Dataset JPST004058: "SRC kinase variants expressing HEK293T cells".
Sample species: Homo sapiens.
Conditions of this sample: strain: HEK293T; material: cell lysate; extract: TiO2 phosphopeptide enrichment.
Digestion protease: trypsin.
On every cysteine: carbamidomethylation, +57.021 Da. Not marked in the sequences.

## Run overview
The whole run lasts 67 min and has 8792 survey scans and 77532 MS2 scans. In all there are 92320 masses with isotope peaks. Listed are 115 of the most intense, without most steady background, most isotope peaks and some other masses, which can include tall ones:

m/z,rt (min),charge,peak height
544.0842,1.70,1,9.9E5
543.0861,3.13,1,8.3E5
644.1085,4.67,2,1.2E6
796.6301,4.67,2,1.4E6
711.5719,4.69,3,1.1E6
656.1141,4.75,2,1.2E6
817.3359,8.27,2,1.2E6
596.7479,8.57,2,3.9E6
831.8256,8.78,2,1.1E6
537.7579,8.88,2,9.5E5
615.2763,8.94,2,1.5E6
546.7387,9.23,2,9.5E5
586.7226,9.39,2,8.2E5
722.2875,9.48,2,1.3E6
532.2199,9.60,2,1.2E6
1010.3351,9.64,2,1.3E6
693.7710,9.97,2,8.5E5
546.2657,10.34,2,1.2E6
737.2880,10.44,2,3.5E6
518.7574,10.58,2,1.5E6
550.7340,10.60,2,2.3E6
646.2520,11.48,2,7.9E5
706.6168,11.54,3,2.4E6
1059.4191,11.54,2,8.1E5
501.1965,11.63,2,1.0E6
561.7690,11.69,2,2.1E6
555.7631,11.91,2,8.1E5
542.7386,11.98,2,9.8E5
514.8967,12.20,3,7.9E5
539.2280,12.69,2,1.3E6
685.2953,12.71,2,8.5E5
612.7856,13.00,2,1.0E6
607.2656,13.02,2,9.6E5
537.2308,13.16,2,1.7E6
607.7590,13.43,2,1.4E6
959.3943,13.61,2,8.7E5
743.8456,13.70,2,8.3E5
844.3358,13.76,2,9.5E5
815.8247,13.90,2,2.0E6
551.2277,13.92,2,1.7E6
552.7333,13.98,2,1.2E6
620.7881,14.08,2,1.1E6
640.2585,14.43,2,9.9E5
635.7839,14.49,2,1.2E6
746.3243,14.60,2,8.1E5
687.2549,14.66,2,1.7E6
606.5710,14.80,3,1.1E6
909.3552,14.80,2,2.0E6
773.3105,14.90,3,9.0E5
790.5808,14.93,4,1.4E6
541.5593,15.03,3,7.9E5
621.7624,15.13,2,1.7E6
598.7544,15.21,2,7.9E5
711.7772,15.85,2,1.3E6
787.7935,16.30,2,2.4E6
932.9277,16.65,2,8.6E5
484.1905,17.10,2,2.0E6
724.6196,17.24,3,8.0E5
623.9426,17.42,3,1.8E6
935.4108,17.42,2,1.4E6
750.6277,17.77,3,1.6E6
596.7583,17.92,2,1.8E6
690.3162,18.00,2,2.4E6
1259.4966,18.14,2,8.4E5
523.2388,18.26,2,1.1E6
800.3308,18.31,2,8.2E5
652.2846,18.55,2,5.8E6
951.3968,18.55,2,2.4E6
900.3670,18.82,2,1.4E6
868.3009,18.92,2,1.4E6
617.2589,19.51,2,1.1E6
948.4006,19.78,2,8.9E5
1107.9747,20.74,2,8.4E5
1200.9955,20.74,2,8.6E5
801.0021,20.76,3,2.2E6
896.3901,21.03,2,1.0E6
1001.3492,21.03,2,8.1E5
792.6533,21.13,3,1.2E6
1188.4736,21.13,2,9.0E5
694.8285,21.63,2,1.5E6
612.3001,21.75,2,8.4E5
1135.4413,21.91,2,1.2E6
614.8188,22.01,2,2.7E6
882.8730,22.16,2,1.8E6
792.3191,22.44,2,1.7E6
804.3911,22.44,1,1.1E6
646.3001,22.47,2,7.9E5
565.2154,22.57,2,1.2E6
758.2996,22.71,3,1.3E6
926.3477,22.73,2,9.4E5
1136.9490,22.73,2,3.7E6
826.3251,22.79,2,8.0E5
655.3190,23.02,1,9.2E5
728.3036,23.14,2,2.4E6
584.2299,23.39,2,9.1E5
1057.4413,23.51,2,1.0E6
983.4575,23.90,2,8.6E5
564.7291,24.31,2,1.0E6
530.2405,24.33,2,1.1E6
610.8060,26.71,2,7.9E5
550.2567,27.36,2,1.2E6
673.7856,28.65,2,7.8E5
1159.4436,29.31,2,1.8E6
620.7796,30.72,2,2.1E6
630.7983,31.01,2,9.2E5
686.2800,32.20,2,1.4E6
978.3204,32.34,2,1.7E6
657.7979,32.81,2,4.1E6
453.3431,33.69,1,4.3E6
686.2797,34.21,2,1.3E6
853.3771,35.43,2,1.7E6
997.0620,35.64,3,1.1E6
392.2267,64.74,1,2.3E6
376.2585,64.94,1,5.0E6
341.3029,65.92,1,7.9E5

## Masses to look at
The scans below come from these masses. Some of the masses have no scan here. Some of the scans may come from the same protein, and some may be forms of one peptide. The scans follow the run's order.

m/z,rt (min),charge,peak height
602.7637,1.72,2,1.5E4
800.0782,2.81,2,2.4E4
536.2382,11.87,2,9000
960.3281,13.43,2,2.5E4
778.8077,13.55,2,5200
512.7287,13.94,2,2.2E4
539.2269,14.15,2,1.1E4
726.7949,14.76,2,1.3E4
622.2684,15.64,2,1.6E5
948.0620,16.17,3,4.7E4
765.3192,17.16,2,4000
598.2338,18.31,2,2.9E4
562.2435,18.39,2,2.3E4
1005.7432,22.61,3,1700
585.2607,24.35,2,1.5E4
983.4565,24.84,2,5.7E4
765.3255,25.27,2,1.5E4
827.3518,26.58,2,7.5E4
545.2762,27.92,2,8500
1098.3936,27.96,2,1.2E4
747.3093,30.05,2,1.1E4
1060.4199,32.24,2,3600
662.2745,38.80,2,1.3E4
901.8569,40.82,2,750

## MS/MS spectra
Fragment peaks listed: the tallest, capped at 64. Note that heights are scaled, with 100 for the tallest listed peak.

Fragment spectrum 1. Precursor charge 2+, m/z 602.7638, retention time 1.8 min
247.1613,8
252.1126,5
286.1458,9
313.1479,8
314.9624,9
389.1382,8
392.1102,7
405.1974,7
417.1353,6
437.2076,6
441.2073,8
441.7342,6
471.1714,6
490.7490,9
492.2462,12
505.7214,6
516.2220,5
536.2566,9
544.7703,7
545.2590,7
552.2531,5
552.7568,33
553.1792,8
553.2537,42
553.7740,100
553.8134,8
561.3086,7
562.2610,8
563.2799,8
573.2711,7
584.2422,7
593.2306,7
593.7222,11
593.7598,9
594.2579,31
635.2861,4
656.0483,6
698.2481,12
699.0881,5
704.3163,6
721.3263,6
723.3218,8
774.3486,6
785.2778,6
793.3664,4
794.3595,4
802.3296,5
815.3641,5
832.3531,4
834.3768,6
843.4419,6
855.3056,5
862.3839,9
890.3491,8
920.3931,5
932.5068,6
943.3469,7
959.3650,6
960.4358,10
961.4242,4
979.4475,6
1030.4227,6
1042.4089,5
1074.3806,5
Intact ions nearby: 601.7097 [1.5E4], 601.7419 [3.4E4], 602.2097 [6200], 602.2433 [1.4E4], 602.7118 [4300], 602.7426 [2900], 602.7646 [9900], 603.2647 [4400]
Proposed peptide: RES[Phospho]ASSSSSVK
Reliability: possible
Not ruled out: RESAS[Phospho]SSSSVK - possible; RESASS[Phospho]SSSVK - unlikely
The doubt is over which residue is modified.
Source protein: DNA methyltransferase 1-associated protein 1 (DMAP1, Q9NPF5)
Assignments (top candidate): {"286.1458": "b2", "698.2481": "b6", "785.2778": "b7", "959.3650": "b9", "1030.4227": "y10-H2O", "774.3486": "b8-H3PO4", "471.1714": "b9-H2O²⁺", "960.4358": "b10-H3PO4", "553.7740": "prec-H3PO4²⁺", "593.7598": "prec-H2O²⁺", "594.2579": "prec-NH3²⁺"}

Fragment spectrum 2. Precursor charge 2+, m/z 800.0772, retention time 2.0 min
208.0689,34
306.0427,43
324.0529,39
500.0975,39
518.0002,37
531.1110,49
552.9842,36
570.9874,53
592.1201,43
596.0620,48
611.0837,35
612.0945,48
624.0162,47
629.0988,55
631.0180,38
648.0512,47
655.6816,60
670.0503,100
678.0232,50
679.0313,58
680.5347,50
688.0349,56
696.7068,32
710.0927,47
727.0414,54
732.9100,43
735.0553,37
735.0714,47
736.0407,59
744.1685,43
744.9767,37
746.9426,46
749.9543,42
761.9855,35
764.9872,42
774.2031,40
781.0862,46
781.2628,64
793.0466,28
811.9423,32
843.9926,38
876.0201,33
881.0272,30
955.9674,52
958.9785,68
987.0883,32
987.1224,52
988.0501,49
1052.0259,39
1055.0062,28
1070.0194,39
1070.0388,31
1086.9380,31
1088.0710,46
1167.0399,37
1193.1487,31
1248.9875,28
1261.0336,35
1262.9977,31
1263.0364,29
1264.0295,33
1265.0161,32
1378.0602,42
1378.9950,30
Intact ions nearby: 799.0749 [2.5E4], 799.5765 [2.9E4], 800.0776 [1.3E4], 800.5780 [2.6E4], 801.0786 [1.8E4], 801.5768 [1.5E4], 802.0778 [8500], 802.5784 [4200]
Proposed peptide: not identified

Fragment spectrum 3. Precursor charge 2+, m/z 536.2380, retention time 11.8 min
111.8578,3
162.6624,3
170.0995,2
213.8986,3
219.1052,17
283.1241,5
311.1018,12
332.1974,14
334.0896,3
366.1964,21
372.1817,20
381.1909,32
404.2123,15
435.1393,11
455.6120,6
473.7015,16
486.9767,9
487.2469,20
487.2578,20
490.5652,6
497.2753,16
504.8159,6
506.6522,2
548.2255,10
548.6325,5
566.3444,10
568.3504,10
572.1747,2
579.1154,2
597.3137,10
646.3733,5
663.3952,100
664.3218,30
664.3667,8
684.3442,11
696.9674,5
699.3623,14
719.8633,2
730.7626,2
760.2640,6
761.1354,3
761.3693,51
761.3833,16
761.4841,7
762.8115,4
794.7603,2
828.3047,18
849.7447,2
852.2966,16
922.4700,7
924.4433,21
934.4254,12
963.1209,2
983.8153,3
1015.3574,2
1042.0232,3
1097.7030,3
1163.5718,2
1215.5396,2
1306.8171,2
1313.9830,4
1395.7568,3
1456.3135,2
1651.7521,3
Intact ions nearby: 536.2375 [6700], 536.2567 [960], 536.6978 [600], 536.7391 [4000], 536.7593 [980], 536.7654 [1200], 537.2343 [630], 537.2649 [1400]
Proposed peptide: M[Oxidation]YPPRS[Phospho]PK
Reliability: probable
Not ruled out: none
Source protein: Ataxin-2-like protein (ATXN2L, Q8WWM7)
Assignments: {"664.3218": "y5", "761.3693": "y6", "381.1909": "y6²⁺", "924.4433": "y7", "311.1018": "b2", "828.3047": "b6", "566.3444": "y5-H3PO4", "663.3952": "y6-H3PO4", "332.1974": "y6-H3PO4²⁺", "372.1817": "y6-H2O²⁺", "597.3137": "b5-CH4SO", "487.2469": "prec-H3PO4²⁺"}

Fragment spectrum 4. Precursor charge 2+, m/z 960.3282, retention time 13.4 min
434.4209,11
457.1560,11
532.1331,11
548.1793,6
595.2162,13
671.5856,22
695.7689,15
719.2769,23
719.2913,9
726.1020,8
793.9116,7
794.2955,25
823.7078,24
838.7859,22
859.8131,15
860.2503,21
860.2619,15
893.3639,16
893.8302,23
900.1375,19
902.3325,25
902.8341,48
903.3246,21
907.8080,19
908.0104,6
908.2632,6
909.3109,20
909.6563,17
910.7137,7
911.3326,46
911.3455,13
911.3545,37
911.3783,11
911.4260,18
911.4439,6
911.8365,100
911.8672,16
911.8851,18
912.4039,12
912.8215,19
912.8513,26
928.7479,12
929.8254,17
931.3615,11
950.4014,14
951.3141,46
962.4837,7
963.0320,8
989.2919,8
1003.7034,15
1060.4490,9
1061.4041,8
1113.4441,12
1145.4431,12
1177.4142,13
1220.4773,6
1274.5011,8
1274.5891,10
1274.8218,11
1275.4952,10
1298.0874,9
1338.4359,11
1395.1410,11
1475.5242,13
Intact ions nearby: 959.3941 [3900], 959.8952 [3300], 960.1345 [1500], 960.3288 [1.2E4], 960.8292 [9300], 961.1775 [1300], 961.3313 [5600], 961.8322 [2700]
Proposed peptide: EDAEHHPDEDVDES[Phospho]ES
Reliability: confident
Not ruled out: none
Source protein: Crooked neck-like protein 1 (CRNKL1, Q9BZJ0)
Assignments: {"860.2503": "y7", "989.2919": "y8", "1338.4359": "y11", "1475.5242": "y12", "719.2769": "b6", "931.3615": "b8", "1274.5011": "b11", "907.8080": "b15²⁺", "548.1793": "y5-H3PO4", "794.2955": "b14-H3PO4²⁺", "911.3326": "prec-H3PO4²⁺", "951.3141": "prec-H2O²⁺", "457.1560": "internal PDED", "1275.4952": "b11+i"}

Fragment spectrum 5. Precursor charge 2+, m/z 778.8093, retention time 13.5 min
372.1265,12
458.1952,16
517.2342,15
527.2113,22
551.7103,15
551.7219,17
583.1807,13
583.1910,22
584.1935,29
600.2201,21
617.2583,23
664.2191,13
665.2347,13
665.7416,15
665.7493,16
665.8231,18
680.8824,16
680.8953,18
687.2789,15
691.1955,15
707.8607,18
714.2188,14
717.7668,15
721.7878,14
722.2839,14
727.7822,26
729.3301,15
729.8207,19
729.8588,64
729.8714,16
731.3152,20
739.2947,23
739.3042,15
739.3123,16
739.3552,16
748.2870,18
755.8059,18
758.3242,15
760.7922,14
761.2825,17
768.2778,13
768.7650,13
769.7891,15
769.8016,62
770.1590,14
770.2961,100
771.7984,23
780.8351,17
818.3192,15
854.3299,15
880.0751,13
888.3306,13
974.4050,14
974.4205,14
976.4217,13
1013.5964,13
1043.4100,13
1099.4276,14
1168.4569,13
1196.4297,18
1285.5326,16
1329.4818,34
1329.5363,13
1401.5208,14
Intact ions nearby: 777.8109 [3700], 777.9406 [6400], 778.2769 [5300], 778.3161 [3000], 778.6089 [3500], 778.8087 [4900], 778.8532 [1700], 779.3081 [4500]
Proposed peptide: NIDDGTSDRPY[Phospho]SH
Reliability: confident
Not ruled out: none
Source protein: Large ribosomal subunit protein eL27 (RPL27, P61353)
Assignments: {"583.1910": "y4", "739.2947": "y5", "854.3299": "y6", "1099.4276": "y9", "1329.4818": "y11", "665.2347": "y11²⁺", "721.7878": "y12²⁺", "458.1952": "b4", "818.3192": "b8", "974.4205": "b9", "1401.5208": "b12", "1196.4297": "y10-H2O", "729.8207": "prec-H3PO4²⁺", "769.8016": "prec-H2O²⁺", "770.2961": "prec-NH3²⁺", "665.7416": "y11²⁺+i", "722.2839": "y12²⁺+i"}

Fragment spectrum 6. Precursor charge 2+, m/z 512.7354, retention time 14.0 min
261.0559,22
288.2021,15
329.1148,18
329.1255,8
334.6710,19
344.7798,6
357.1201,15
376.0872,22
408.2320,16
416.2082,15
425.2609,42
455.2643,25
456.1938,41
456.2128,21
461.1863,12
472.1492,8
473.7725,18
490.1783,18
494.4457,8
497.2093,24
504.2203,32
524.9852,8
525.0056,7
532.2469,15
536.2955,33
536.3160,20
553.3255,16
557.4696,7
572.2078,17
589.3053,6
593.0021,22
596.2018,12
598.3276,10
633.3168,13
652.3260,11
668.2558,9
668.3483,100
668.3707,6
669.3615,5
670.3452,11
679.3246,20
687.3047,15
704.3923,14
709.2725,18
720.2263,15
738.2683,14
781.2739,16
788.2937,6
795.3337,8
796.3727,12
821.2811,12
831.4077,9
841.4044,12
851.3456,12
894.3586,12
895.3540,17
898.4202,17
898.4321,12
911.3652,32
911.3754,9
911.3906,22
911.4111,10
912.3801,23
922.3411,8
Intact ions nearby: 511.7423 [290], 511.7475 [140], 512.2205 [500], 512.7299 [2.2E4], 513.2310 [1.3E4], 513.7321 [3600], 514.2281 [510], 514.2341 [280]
Proposed peptide: LY[Phospho]DQHIR
Reliability: confident
Not ruled out: none
Source protein: Tripartite motif-containing protein 2 (TRIM2, Q9C040)
Assignments: {"288.2021": "y2", "425.2609": "y3", "553.3255": "y4", "668.3483": "y5", "334.6710": "y5²⁺", "911.3754": "y6", "456.1938": "y6²⁺", "357.1201": "b2", "472.1492": "b3", "408.2320": "y3-NH3", "536.2955": "y4-NH3", "894.3586": "y6-NH3", "720.2263": "b5-NH3", "329.1255": "a2", "504.2203": "prec-NH3²⁺"}

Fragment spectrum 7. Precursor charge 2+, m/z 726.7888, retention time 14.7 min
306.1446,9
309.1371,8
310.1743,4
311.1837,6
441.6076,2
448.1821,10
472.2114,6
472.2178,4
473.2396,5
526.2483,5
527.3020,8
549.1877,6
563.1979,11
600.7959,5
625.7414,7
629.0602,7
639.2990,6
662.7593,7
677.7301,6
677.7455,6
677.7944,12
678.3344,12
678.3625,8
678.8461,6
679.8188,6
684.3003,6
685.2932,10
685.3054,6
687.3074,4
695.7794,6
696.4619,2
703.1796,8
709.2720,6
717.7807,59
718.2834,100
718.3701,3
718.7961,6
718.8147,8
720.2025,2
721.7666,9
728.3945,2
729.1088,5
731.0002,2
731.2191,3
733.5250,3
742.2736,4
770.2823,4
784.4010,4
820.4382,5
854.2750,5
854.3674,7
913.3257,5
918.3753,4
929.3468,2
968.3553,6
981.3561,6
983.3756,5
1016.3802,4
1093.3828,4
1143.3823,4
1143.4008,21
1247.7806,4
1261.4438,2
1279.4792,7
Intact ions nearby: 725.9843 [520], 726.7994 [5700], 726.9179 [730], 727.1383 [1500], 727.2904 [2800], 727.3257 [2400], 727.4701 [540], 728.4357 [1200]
Proposed peptide: EGREPDY[Phospho]SEYK
Reliability: probable
Not ruled out: none
Source protein: SURP and G-patch domain-containing protein 1 (SUGP1, Q8IWZ8)
Assignments: {"310.1743": "y2", "526.2483": "y4", "981.3561": "y7", "472.2178": "b4", "684.3003": "b6", "1143.4008": "b9", "1093.3828": "y8-NH3", "563.1979": "b9-H2O²⁺", "677.7944": "prec-H3PO4²⁺", "717.7807": "prec-H2O²⁺", "718.2834": "prec-NH3²⁺"}

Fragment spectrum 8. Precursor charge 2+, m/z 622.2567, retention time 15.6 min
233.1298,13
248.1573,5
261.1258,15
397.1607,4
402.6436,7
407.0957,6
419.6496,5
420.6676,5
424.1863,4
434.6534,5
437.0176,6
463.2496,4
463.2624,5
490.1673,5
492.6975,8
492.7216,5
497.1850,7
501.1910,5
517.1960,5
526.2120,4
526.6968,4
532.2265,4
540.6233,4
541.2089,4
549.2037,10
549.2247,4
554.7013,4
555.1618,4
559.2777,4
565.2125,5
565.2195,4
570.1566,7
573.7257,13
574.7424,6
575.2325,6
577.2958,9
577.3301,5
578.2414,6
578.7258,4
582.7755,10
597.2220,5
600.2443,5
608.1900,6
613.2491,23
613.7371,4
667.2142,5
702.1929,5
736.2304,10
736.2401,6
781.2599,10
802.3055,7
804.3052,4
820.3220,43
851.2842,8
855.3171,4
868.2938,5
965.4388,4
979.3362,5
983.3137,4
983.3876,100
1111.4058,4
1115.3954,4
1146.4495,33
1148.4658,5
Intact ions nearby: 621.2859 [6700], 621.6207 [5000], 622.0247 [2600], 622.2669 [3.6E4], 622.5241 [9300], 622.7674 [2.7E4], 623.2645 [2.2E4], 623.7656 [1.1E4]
Proposed peptide: PYYY[Phospho]NSQTK
Reliability: confident
Not ruled out: none
Source protein: Pre-mRNA-processing factor 40 homolog A (PRPF40A, O75400)
Assignments: {"248.1573": "y2", "463.2496": "y4", "577.2958": "y5", "820.3220": "y6", "983.3876": "y7", "1146.4495": "y8", "573.7257": "y8²⁺", "261.1258": "b2", "424.1863": "b3", "667.2142": "b4", "781.2599": "b5", "868.2938": "b6", "559.2777": "y5-H2O", "802.3055": "y6-H2O", "565.2125": "y8-NH3²⁺", "979.3362": "b7-NH3", "233.1298": "a2", "613.2491": "prec-H2O²⁺", "613.7371": "prec-NH3²⁺"}

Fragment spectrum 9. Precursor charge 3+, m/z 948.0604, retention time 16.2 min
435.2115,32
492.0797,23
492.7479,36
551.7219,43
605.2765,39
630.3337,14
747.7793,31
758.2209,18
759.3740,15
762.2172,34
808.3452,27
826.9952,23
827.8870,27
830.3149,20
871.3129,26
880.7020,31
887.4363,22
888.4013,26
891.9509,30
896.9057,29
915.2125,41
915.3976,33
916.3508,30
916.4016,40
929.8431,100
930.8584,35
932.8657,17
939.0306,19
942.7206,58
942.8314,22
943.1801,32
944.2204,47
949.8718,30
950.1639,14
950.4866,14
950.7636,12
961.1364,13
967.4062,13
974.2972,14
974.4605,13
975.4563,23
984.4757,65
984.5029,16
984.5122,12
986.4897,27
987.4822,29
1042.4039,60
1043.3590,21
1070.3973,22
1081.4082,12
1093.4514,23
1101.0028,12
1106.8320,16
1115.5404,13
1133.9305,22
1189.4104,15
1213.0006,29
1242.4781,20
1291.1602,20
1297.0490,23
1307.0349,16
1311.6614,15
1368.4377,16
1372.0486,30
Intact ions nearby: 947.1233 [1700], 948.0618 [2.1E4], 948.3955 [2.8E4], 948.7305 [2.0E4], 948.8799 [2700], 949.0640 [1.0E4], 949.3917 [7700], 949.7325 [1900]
Proposed peptide: TTES[Phospho]GSDSESKPDQEAEPQEAAGAQGR
Reliability: unlikely
Not ruled out: T[Phospho]TESGSDSESKPDQEAEPQEAAGAQGR - unlikely; TTESGS[Phospho]DSESKPDQEAEPQEAAGAQGR - unlikely; TT[Phospho]ESGSDSESKPDQEAEPQEAAGAQGR - unlikely
The doubt is over which residue is modified.
Source protein: Band 4.1-like protein 3 (EPB41L3, Q9Y2J2), if the peptide is right
Assignments (top candidate): {"630.3337": "y7", "759.3740": "y8", "887.4363": "y9", "984.4757": "y10", "492.7479": "y10²⁺", "758.2209": "b7", "974.2972": "b9", "1189.4104": "b11", "929.8431": "b17²⁺", "1042.4039": "b19²⁺", "435.2115": "y9-H2O²⁺", "1093.4514": "b21-H3PO4²⁺", "1133.9305": "b21-NH3²⁺", "915.3976": "prec-H3PO4³⁺"}

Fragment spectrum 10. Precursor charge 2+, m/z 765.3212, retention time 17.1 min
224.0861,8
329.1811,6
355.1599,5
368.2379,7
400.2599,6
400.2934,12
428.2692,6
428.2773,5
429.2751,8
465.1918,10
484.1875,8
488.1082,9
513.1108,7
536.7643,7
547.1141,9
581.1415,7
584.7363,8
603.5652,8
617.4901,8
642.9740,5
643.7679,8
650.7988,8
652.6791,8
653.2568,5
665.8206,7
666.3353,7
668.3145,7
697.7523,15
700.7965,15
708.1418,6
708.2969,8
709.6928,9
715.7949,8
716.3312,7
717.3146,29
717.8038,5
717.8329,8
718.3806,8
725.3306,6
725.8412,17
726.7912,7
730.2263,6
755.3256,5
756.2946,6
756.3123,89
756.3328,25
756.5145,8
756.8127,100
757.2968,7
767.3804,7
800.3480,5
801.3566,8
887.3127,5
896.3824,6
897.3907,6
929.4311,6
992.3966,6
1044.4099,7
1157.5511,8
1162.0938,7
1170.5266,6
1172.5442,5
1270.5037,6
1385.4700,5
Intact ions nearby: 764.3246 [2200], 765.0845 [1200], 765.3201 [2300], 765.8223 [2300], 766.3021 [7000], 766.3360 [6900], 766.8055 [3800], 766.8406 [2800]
Proposed peptide: ENLEDEY[Phospho]EPRR
Reliability: confident
Not ruled out: none
Source protein: DNA primase large subunit (PRIM2, P49643)
Assignments: {"428.2692": "y3", "800.3480": "y5", "465.1918": "y6²⁺", "1044.4099": "y7", "643.7679": "y9²⁺", "700.7965": "y10²⁺", "329.1811": "a3", "716.3312": "prec-H3PO4²⁺", "756.3123": "prec-H2O²⁺", "756.8127": "prec-NH3²⁺"}

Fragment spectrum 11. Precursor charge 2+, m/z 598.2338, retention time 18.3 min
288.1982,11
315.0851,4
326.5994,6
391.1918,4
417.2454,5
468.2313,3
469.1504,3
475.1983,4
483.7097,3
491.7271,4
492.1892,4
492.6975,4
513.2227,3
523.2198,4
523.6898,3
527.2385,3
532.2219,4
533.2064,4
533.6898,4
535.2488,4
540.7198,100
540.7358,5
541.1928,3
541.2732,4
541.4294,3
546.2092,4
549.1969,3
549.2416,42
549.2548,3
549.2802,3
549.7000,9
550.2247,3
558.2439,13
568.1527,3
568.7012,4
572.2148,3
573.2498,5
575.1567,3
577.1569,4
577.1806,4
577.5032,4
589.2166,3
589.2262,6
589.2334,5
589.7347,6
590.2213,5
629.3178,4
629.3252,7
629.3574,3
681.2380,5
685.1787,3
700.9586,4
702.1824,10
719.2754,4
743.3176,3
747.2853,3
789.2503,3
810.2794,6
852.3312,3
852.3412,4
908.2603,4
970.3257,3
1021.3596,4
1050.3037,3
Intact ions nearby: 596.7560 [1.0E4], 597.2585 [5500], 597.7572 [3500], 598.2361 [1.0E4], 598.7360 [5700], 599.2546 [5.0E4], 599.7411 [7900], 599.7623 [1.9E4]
Proposed peptide: RY[Phospho]S[Phospho]PDELR
Reliability: confident
Not ruled out: none
Source protein: PHD finger protein 10 (PHF10, Q8WUB8)
Assignments: {"288.1982": "y2", "417.2454": "y3", "629.3252": "y5", "908.2603": "b6", "681.2380": "b5-H3PO4", "810.2794": "b6-H3PO4", "549.2416": "prec-H3PO4²⁺", "589.2262": "prec-H2O²⁺"}

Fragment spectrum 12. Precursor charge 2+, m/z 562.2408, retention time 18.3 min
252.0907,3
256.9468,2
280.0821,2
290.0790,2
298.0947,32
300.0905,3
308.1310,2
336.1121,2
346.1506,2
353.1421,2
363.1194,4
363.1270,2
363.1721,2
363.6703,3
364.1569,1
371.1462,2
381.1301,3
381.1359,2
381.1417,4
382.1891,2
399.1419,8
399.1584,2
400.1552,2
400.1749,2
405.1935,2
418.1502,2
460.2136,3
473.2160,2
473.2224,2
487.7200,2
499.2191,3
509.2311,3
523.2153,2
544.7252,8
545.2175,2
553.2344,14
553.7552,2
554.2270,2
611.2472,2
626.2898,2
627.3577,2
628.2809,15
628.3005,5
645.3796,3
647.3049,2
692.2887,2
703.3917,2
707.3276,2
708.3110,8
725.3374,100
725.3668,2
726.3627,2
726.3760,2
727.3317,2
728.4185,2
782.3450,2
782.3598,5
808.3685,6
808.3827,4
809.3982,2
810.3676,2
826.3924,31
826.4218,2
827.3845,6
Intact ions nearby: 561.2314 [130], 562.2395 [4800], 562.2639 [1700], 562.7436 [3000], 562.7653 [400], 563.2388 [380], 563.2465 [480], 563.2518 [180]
Proposed peptide: CHTPPLY[Phospho]R
Reliability: confident
Not ruled out: none
Source protein: Large ribosomal subunit protein eL20 (RPL18A, Q02543)
Assignments: {"418.1502": "y2", "628.2809": "y4", "725.3374": "y5", "363.1721": "y5²⁺", "826.3924": "y6", "298.0947": "b2", "399.1419": "b3", "611.2472": "y4-NH3", "708.3110": "y5-NH3", "808.3685": "y6-H2O", "473.2224": "y7-H2O²⁺", "280.0821": "b2-H2O", "381.1359": "b3-H2O", "371.1462": "a3", "553.2344": "prec-H2O²⁺"}

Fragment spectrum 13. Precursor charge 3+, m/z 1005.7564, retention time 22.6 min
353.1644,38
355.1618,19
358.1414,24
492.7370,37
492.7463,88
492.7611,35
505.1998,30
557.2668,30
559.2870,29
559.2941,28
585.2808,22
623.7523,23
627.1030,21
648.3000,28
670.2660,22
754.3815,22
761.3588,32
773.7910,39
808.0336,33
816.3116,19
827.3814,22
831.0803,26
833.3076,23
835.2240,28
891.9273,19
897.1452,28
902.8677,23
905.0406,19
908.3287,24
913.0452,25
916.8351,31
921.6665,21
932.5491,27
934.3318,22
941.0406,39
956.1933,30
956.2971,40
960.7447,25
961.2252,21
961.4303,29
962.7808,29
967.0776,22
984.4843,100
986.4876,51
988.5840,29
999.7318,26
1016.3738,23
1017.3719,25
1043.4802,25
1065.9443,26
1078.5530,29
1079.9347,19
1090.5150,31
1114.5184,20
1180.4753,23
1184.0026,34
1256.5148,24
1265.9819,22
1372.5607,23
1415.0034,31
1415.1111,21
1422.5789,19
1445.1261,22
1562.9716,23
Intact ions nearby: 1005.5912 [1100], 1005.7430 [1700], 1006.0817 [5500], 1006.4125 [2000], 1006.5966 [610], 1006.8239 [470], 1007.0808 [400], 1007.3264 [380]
Proposed peptide: [Acetyl]-MTTESGS[Phospho]DSESKPDQEAEPQEAAGAQGR
Reliability: unlikely
Not ruled out: [Acetyl]-MTTESGSDS[Phospho]ESKPDQEAEPQEAAGAQGR - unlikely; [Acetyl]-MTTESGSDSES[Phospho]KPDQEAEPQEAAGAQGR - unlikely; [Acetyl]-MTTES[Phospho]GSDSESKPDQEAEPQEAAGAQGR - unlikely
The doubt is over which residue is modified.
Source protein: Band 4.1-like protein 3 (EPB41L3, Q9Y2J2)
Assignments (top candidate): {"559.2941": "y6", "984.4843": "y10", "492.7463": "y10²⁺", "557.2668": "y11²⁺", "827.3814": "y16²⁺", "1184.0026": "y22²⁺", "505.1998": "b4", "1016.3738": "b18²⁺", "648.3000": "y13-H2O²⁺", "358.1414": "b3-H2O", "833.3076": "b8-H3PO4", "902.8677": "b17-H3PO4²⁺", "1079.9347": "b20-H3PO4²⁺", "999.7318": "prec-H2O³⁺", "355.1618": "internal EPQ", "670.2660": "internal PDQEAE"}

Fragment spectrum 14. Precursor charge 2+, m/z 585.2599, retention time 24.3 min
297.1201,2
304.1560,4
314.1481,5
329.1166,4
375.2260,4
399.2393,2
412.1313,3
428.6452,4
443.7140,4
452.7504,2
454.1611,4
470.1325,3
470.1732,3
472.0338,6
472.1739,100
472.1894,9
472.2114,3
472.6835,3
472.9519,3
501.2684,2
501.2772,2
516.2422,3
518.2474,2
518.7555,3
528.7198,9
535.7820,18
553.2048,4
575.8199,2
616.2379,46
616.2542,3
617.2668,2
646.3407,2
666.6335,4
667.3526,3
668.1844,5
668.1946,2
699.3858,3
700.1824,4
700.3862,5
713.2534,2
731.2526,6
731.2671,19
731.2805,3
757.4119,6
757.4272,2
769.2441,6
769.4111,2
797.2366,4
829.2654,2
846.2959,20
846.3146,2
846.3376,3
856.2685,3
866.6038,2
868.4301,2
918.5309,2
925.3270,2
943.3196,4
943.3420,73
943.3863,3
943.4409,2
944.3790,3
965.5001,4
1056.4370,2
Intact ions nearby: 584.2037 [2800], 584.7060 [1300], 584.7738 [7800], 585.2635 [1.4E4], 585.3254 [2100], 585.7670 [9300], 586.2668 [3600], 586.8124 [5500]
Proposed peptide: LLPDDPY[Phospho]EK
Reliability: confident
Not ruled out: none
Source protein: Glutathione S-transferase omega-1 (GSTO1, P78417)
Assignments: {"616.2379": "y4", "731.2671": "y5", "846.2959": "y6", "943.3420": "y7", "472.1739": "y7²⁺", "1056.4370": "y8", "528.7198": "y8²⁺", "713.2534": "y5-H2O", "829.2654": "y6-NH3", "925.3270": "y7-H2O", "470.1325": "internal PY[Phospho]E", "668.1946": "internal PDDPY[Phospho]", "797.2366": "internal PDDPY[Phospho]E"}

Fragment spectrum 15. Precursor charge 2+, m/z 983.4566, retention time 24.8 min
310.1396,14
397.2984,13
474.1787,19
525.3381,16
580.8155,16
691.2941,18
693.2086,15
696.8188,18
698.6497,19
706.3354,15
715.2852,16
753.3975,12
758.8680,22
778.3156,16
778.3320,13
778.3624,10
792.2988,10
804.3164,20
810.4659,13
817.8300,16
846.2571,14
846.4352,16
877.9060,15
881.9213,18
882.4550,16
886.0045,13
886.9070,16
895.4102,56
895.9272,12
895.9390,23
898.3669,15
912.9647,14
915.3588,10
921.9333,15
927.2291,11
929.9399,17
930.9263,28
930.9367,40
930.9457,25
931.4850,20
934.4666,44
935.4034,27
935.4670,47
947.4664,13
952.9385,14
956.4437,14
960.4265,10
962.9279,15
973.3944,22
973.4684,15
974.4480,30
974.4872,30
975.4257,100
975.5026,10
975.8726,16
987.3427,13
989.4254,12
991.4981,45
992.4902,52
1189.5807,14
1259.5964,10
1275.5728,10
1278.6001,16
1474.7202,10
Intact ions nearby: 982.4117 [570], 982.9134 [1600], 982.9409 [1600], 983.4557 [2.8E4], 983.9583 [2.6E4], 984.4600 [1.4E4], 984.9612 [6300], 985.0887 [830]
Proposed peptide: KPVTVSPTT[Phospho]PTSPTEGEAS
Reliability: possible
Not ruled out: KPVTVS[Phospho]PTTPTSPTEGEAS - possible
The doubt is over which residue is modified.
Source protein: Cytoplasmic dynein 1 light intermediate chain 1 (DYNC1LI1, Q9Y6G9)
Assignments (top candidate): {"975.4257": "y10", "525.3381": "b5", "810.4659": "b8", "991.4981": "b9", "1189.5807": "b11", "1474.7202": "b14", "895.4102": "b17²⁺", "930.9367": "b18²⁺", "474.1787": "y5-H2O", "973.4684": "b9-H2O", "1259.5964": "b12-NH3", "753.3975": "b15-H3PO4²⁺", "846.4352": "b17-H3PO4²⁺", "886.9070": "b17-NH3²⁺", "921.9333": "b18-H2O²⁺", "934.4666": "prec-H3PO4²⁺", "974.4480": "prec-H2O²⁺"}

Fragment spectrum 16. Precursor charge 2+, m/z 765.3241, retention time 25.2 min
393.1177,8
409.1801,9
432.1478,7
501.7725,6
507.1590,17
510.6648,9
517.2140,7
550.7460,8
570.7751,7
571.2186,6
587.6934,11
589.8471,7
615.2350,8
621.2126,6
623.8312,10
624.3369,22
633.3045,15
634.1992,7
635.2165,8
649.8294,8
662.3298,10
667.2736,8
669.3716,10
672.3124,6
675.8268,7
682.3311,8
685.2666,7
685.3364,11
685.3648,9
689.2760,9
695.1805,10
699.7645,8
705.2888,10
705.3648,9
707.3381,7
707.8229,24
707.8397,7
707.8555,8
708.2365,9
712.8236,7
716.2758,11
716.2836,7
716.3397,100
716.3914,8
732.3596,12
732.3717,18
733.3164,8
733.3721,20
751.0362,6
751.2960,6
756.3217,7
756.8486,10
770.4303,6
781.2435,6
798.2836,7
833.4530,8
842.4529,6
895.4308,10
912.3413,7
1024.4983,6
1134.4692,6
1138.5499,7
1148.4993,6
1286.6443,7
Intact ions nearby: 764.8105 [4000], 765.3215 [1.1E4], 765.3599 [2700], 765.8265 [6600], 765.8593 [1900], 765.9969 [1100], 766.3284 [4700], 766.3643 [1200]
Proposed peptide: S[Phospho]PQNQYPAELM[Oxidation]R
Reliability: probable
Not ruled out: none
Source protein: DNA replication licensing factor MCM7 (MCM7, P33993)
Assignments: {"732.3717": "y6", "895.4308": "y7", "633.3045": "y10²⁺", "393.1177": "b3", "507.1590": "b4", "635.2165": "b5", "798.2836": "b6", "409.1801": "b4-H3PO4", "781.2435": "b6-NH3", "716.3397": "prec-H3PO4²⁺", "756.3217": "prec-H2O²⁺"}

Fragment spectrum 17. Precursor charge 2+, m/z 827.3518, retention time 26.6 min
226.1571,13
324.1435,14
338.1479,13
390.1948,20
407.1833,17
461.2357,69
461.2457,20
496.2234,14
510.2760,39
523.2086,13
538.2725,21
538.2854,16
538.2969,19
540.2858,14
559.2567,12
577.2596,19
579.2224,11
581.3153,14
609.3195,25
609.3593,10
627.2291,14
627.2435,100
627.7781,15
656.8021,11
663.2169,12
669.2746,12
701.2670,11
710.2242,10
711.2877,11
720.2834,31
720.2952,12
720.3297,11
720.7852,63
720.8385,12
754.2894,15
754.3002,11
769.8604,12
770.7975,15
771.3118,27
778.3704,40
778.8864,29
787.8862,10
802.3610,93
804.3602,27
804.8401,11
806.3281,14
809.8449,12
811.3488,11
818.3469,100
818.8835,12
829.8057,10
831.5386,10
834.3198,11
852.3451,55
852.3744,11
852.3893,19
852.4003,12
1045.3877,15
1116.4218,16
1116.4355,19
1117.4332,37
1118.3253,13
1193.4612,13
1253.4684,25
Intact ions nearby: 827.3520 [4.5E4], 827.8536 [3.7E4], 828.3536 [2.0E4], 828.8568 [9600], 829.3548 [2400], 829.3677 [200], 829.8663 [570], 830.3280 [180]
Proposed peptide: LTWHAY[Phospho]PEDAENK
Reliability: confident
Not ruled out: none
Source protein: Chromobox protein homolog 5 (CBX5, P45973)
Assignments: {"390.1948": "y3", "461.2357": "y4", "802.3610": "y7", "1045.3877": "y8", "1116.4218": "y9", "1253.4684": "y10", "627.2435": "y10²⁺", "720.2834": "y11²⁺", "770.7975": "y12²⁺", "538.2725": "b4", "609.3195": "b5", "852.3451": "b6", "1193.4612": "b9", "754.3002": "b12²⁺", "711.2877": "y11-H2O²⁺", "834.3198": "b6-H2O", "581.3153": "a5", "778.3704": "prec-H3PO4²⁺", "818.3469": "prec-H2O²⁺", "324.1435": "internal WH"}

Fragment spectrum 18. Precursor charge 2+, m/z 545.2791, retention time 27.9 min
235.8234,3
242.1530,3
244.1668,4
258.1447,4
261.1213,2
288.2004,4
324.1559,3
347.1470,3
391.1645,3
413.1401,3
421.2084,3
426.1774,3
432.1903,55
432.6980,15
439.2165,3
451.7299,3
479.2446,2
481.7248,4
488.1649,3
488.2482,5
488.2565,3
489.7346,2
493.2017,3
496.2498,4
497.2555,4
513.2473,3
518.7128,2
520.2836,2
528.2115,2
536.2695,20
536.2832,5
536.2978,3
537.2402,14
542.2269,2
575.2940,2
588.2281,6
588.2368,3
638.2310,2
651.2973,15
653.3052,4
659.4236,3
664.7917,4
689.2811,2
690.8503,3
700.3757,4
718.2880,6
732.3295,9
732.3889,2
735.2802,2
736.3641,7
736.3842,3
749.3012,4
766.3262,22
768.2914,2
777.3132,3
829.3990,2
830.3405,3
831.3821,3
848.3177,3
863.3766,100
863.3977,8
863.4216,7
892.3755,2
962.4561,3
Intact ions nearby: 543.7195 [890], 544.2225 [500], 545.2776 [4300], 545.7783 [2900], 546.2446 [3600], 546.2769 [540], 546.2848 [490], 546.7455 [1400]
Against scan 14, the neutral mass is about 79.96 Da lighter. Shifted by that mass, divided by the ion's charge: that scan's y4 to 536.2695, y5 to 651.2973, y6 to 766.3262, y7 to 863.3766, y7²⁺ to 432.1903.
Proposed peptide: LLPDDPYEK
Reliability: confident
Not ruled out: none
Source protein: Glutathione S-transferase omega-1 (GSTO1, P78417)
Assignments: {"439.2165": "y3", "536.2695": "y4", "651.2973": "y5", "766.3262": "y6", "863.3766": "y7", "432.1903": "y7²⁺", "258.1447": "y2-H2O", "421.2084": "y3-H2O", "749.3012": "y6-NH3", "261.1213": "internal PY", "588.2281": "internal PDDPY"}

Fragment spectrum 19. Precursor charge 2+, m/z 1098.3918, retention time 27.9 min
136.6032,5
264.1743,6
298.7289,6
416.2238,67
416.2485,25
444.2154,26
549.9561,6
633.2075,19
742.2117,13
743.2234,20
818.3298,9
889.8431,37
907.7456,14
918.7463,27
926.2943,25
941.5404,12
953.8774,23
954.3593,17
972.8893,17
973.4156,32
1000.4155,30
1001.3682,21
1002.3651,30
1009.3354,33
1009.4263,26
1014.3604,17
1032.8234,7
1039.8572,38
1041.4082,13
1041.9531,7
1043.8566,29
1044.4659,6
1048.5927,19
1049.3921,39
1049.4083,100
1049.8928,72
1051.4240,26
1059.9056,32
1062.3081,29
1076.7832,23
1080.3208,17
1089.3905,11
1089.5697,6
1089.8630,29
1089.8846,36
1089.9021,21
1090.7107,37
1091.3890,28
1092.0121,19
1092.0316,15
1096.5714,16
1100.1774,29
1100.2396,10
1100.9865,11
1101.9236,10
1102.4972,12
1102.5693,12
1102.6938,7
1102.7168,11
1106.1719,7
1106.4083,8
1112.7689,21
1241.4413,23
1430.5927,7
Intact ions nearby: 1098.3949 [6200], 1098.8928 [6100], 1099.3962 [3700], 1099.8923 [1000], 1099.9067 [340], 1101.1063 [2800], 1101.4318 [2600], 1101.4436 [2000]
Proposed peptide: CEERS[Phospho]PSFGEDY[Phospho]YGPSR
Reliability: unlikely
Not ruled out: CEERS[Phospho]PSFGEDYY[Phospho]GPSR - unlikely; CEERSPS[Phospho]FGEDY[Phospho]YGPSR - unlikely
The doubt is over which residue is modified.
Source protein: Dual specificity protein kinase CLK3 (CLK3, P49761), if the peptide is right
Assignments (top candidate): {"416.2238": "y4", "742.2117": "b5", "926.2943": "b7", "1241.4413": "b10-H2O", "1049.4083": "prec-H3PO4²⁺", "1089.3905": "prec-H2O²⁺", "1089.8846": "prec-NH3²⁺"}

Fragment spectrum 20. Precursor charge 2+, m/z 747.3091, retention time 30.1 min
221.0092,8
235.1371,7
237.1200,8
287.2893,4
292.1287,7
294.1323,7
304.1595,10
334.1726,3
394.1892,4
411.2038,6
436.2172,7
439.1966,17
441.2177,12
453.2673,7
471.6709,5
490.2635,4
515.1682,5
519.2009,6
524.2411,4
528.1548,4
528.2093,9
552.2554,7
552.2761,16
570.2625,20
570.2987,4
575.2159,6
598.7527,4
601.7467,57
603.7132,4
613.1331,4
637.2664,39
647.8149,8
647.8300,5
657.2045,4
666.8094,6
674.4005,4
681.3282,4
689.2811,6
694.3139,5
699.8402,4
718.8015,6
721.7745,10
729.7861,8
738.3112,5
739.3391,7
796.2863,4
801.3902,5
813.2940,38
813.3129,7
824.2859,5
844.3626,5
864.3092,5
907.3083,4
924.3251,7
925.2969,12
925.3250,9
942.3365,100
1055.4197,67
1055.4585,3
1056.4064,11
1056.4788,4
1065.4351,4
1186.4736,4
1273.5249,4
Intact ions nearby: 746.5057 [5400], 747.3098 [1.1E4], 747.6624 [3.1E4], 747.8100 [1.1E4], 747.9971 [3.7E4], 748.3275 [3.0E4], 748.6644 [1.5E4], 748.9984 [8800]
Proposed peptide: GYAFIEY[Phospho]EHER
Reliability: confident
Not ruled out: none
Source protein: U1 small nuclear ribonucleoprotein 70 kDa (SNRNP70, P08621)
Assignments: {"304.1595": "y2", "441.2177": "y3", "570.2625": "y4", "813.2940": "y5", "942.3365": "y6", "471.6709": "y6²⁺", "1055.4197": "y7", "528.2093": "y7²⁺", "601.7467": "y8²⁺", "1273.5249": "y9", "637.2664": "y9²⁺", "718.8015": "y10²⁺", "292.1287": "b3", "439.1966": "b4", "552.2761": "b5", "681.3282": "b6", "552.2554": "y4-H2O", "924.3251": "y6-H2O", "925.2969": "y6-NH3", "519.2009": "y7-H2O²⁺", "411.2038": "a4", "738.3112": "prec-H2O²⁺"}

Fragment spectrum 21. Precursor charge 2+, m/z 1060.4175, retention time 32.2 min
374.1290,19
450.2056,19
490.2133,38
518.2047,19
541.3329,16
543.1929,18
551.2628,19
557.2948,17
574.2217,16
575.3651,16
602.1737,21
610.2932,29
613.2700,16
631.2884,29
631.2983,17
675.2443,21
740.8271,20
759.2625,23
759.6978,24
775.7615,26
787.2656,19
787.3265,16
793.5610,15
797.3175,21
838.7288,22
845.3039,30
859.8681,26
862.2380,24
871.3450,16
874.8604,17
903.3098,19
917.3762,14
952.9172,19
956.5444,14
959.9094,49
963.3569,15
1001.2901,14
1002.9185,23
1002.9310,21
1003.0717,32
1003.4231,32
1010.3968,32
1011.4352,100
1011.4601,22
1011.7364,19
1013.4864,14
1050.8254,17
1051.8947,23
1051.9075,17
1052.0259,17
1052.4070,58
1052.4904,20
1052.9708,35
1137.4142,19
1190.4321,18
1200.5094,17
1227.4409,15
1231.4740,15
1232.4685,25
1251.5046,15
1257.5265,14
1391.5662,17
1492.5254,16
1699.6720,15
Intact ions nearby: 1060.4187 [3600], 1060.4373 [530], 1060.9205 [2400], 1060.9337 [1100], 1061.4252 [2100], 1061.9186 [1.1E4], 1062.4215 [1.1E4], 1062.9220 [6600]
Proposed peptide: DSGNWDTSGSELS[Phospho]EGELEK
Reliability: probable
Not ruled out: none
Source protein: Pre-mRNA-processing factor 40 homolog A (PRPF40A, O75400)
Assignments: {"871.3450": "y7", "1200.5094": "y10", "1257.5265": "y11", "1002.9185": "y18²⁺", "374.1290": "b4", "675.2443": "b6", "557.2948": "y5-H2O", "543.1929": "b5-NH3", "759.2625": "b7-NH3", "845.3039": "b8-H2O", "903.3098": "b9-NH3", "1231.4740": "b12-H2O", "1232.4685": "b12-NH3", "1011.4352": "prec-H3PO4²⁺", "1051.9075": "prec-NH3²⁺", "1003.4231": "y18²⁺+i"}

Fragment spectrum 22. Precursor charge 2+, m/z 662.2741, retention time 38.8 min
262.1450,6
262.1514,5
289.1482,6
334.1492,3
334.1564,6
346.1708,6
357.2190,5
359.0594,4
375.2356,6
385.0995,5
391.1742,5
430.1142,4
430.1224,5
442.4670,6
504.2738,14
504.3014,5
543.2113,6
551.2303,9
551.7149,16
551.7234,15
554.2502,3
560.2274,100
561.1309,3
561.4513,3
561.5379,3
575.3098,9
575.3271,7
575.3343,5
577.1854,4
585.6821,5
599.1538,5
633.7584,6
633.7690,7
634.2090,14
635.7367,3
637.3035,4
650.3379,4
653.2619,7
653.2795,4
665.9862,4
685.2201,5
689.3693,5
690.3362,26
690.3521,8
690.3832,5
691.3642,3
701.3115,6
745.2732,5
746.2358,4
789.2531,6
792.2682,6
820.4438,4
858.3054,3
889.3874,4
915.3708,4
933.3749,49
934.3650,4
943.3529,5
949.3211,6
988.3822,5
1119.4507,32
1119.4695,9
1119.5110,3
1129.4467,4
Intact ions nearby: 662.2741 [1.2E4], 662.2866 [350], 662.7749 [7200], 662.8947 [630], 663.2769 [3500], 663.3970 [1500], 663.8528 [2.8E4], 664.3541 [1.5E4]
Proposed peptide: GFWY[Phospho]DAEISR
Reliability: confident
Not ruled out: none
Source protein: E3 ubiquitin-protein ligase UHRF1 (UHRF1, Q96T88)
Assignments: {"262.1514": "y2", "375.2356": "y3", "504.2738": "y4", "575.3098": "y5", "690.3362": "y6", "933.3749": "y7", "1119.4507": "y8", "560.2274": "y8²⁺", "633.7584": "y9²⁺", "391.1742": "b3", "634.2090": "b4", "949.3211": "b7", "357.2190": "y3-H2O", "915.3708": "y7-H2O", "551.2303": "y8-H2O²⁺", "551.7149": "y8-NH3²⁺", "653.2619": "prec-H2O²⁺", "334.1564": "internal FW", "430.1142": "internal WY[Phospho]", "577.1854": "internal FWY[Phospho]"}

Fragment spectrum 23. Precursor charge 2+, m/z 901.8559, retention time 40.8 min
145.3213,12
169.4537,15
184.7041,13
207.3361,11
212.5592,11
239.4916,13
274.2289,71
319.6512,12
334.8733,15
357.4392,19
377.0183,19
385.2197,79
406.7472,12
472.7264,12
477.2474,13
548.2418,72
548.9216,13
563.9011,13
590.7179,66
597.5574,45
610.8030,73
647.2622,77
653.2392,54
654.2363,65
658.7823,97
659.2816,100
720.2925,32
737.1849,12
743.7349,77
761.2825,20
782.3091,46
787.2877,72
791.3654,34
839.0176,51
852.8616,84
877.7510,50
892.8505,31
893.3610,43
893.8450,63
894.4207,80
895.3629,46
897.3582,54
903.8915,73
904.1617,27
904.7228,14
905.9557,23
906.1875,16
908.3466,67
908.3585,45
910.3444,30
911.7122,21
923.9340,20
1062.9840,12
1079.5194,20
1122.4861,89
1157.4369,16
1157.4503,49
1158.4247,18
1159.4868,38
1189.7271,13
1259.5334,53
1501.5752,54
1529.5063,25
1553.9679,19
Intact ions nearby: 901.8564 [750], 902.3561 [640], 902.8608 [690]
Proposed peptide: [Gln->pyro-Glu]-QMEDGHTLFDY[Phospho]EVR
Reliability: confident
Not ruled out: none
Source protein: E3 ubiquitin-protein ligase UHRF1 (UHRF1, Q96T88)
Assignments: {"761.2825": "y5", "908.3585": "y6", "1122.4861": "y8", "1259.5334": "y9", "658.7823": "y10²⁺", "895.3629": "b8", "1157.4503": "b10", "1529.5063": "b12", "385.2197": "y3-H2O", "852.8616": "prec-H3PO4²⁺", "892.8505": "prec-H2O²⁺", "893.3610": "prec-NH3²⁺", "659.2816": "y10²⁺+i"}

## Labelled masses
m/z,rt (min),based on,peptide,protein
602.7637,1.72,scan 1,RES[Phospho]ASSSSSVK (site uncertain),DMAP1
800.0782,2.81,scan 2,unassigned,-
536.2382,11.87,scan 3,M[Oxidation]YPPRS[Phospho]PK,ATXN2L
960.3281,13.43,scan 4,EDAEHHPDEDVDES[Phospho]ES,CRNKL1
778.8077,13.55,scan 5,NIDDGTSDRPY[Phospho]SH,RPL27
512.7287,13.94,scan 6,LY[Phospho]DQHIR,TRIM2
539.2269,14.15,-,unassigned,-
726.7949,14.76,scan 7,EGREPDY[Phospho]SEYK,SUGP1
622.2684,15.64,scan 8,PYYY[Phospho]NSQTK,PRPF40A
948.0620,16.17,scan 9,TTES[Phospho]GSDSESKPDQEAEPQEAAGAQGR (only a guess),"EPB41L3, if the peptide is right"
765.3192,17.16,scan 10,ENLEDEY[Phospho]EPRR,PRIM2
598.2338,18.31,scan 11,RY[Phospho]S[Phospho]PDELR,PHF10
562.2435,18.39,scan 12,CHTPPLY[Phospho]R,RPL18A
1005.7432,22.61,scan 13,[Acetyl]-MTTESGS[Phospho]DSESKPDQEAEPQEAAGAQGR (site uncertain),EPB41L3
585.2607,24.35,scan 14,LLPDDPY[Phospho]EK,GSTO1
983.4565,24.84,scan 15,KPVTVSPTT[Phospho]PTSPTEGEAS (site uncertain),DYNC1LI1
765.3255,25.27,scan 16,S[Phospho]PQNQYPAELM[Oxidation]R,MCM7
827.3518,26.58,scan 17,LTWHAY[Phospho]PEDAENK,CBX5
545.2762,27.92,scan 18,LLPDDPYEK,GSTO1
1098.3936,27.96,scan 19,CEERS[Phospho]PSFGEDY[Phospho]YGPSR (only a guess),"CLK3, if the peptide is right"
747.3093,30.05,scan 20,GYAFIEY[Phospho]EHER,SNRNP70
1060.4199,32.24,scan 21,DSGNWDTSGSELS[Phospho]EGELEK,PRPF40A
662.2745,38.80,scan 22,GFWY[Phospho]DAEISR,UHRF1
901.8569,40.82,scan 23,[Gln->pyro-Glu]-QMEDGHTLFDY[Phospho]EVR,UHRF1

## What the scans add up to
- Scans 8 and 21: 2 peptides of Pre-mRNA-processing factor 40 homolog A (PRPF40A, O75400). These scans cover residues 197-205 and 926-944 of its 957 residues.
- Scans 22 and 23: 2 peptides of E3 ubiquitin-protein ligase UHRF1 (UHRF1, Q96T88). These scans cover residues 51-64 and 236-245 of its 793 residues.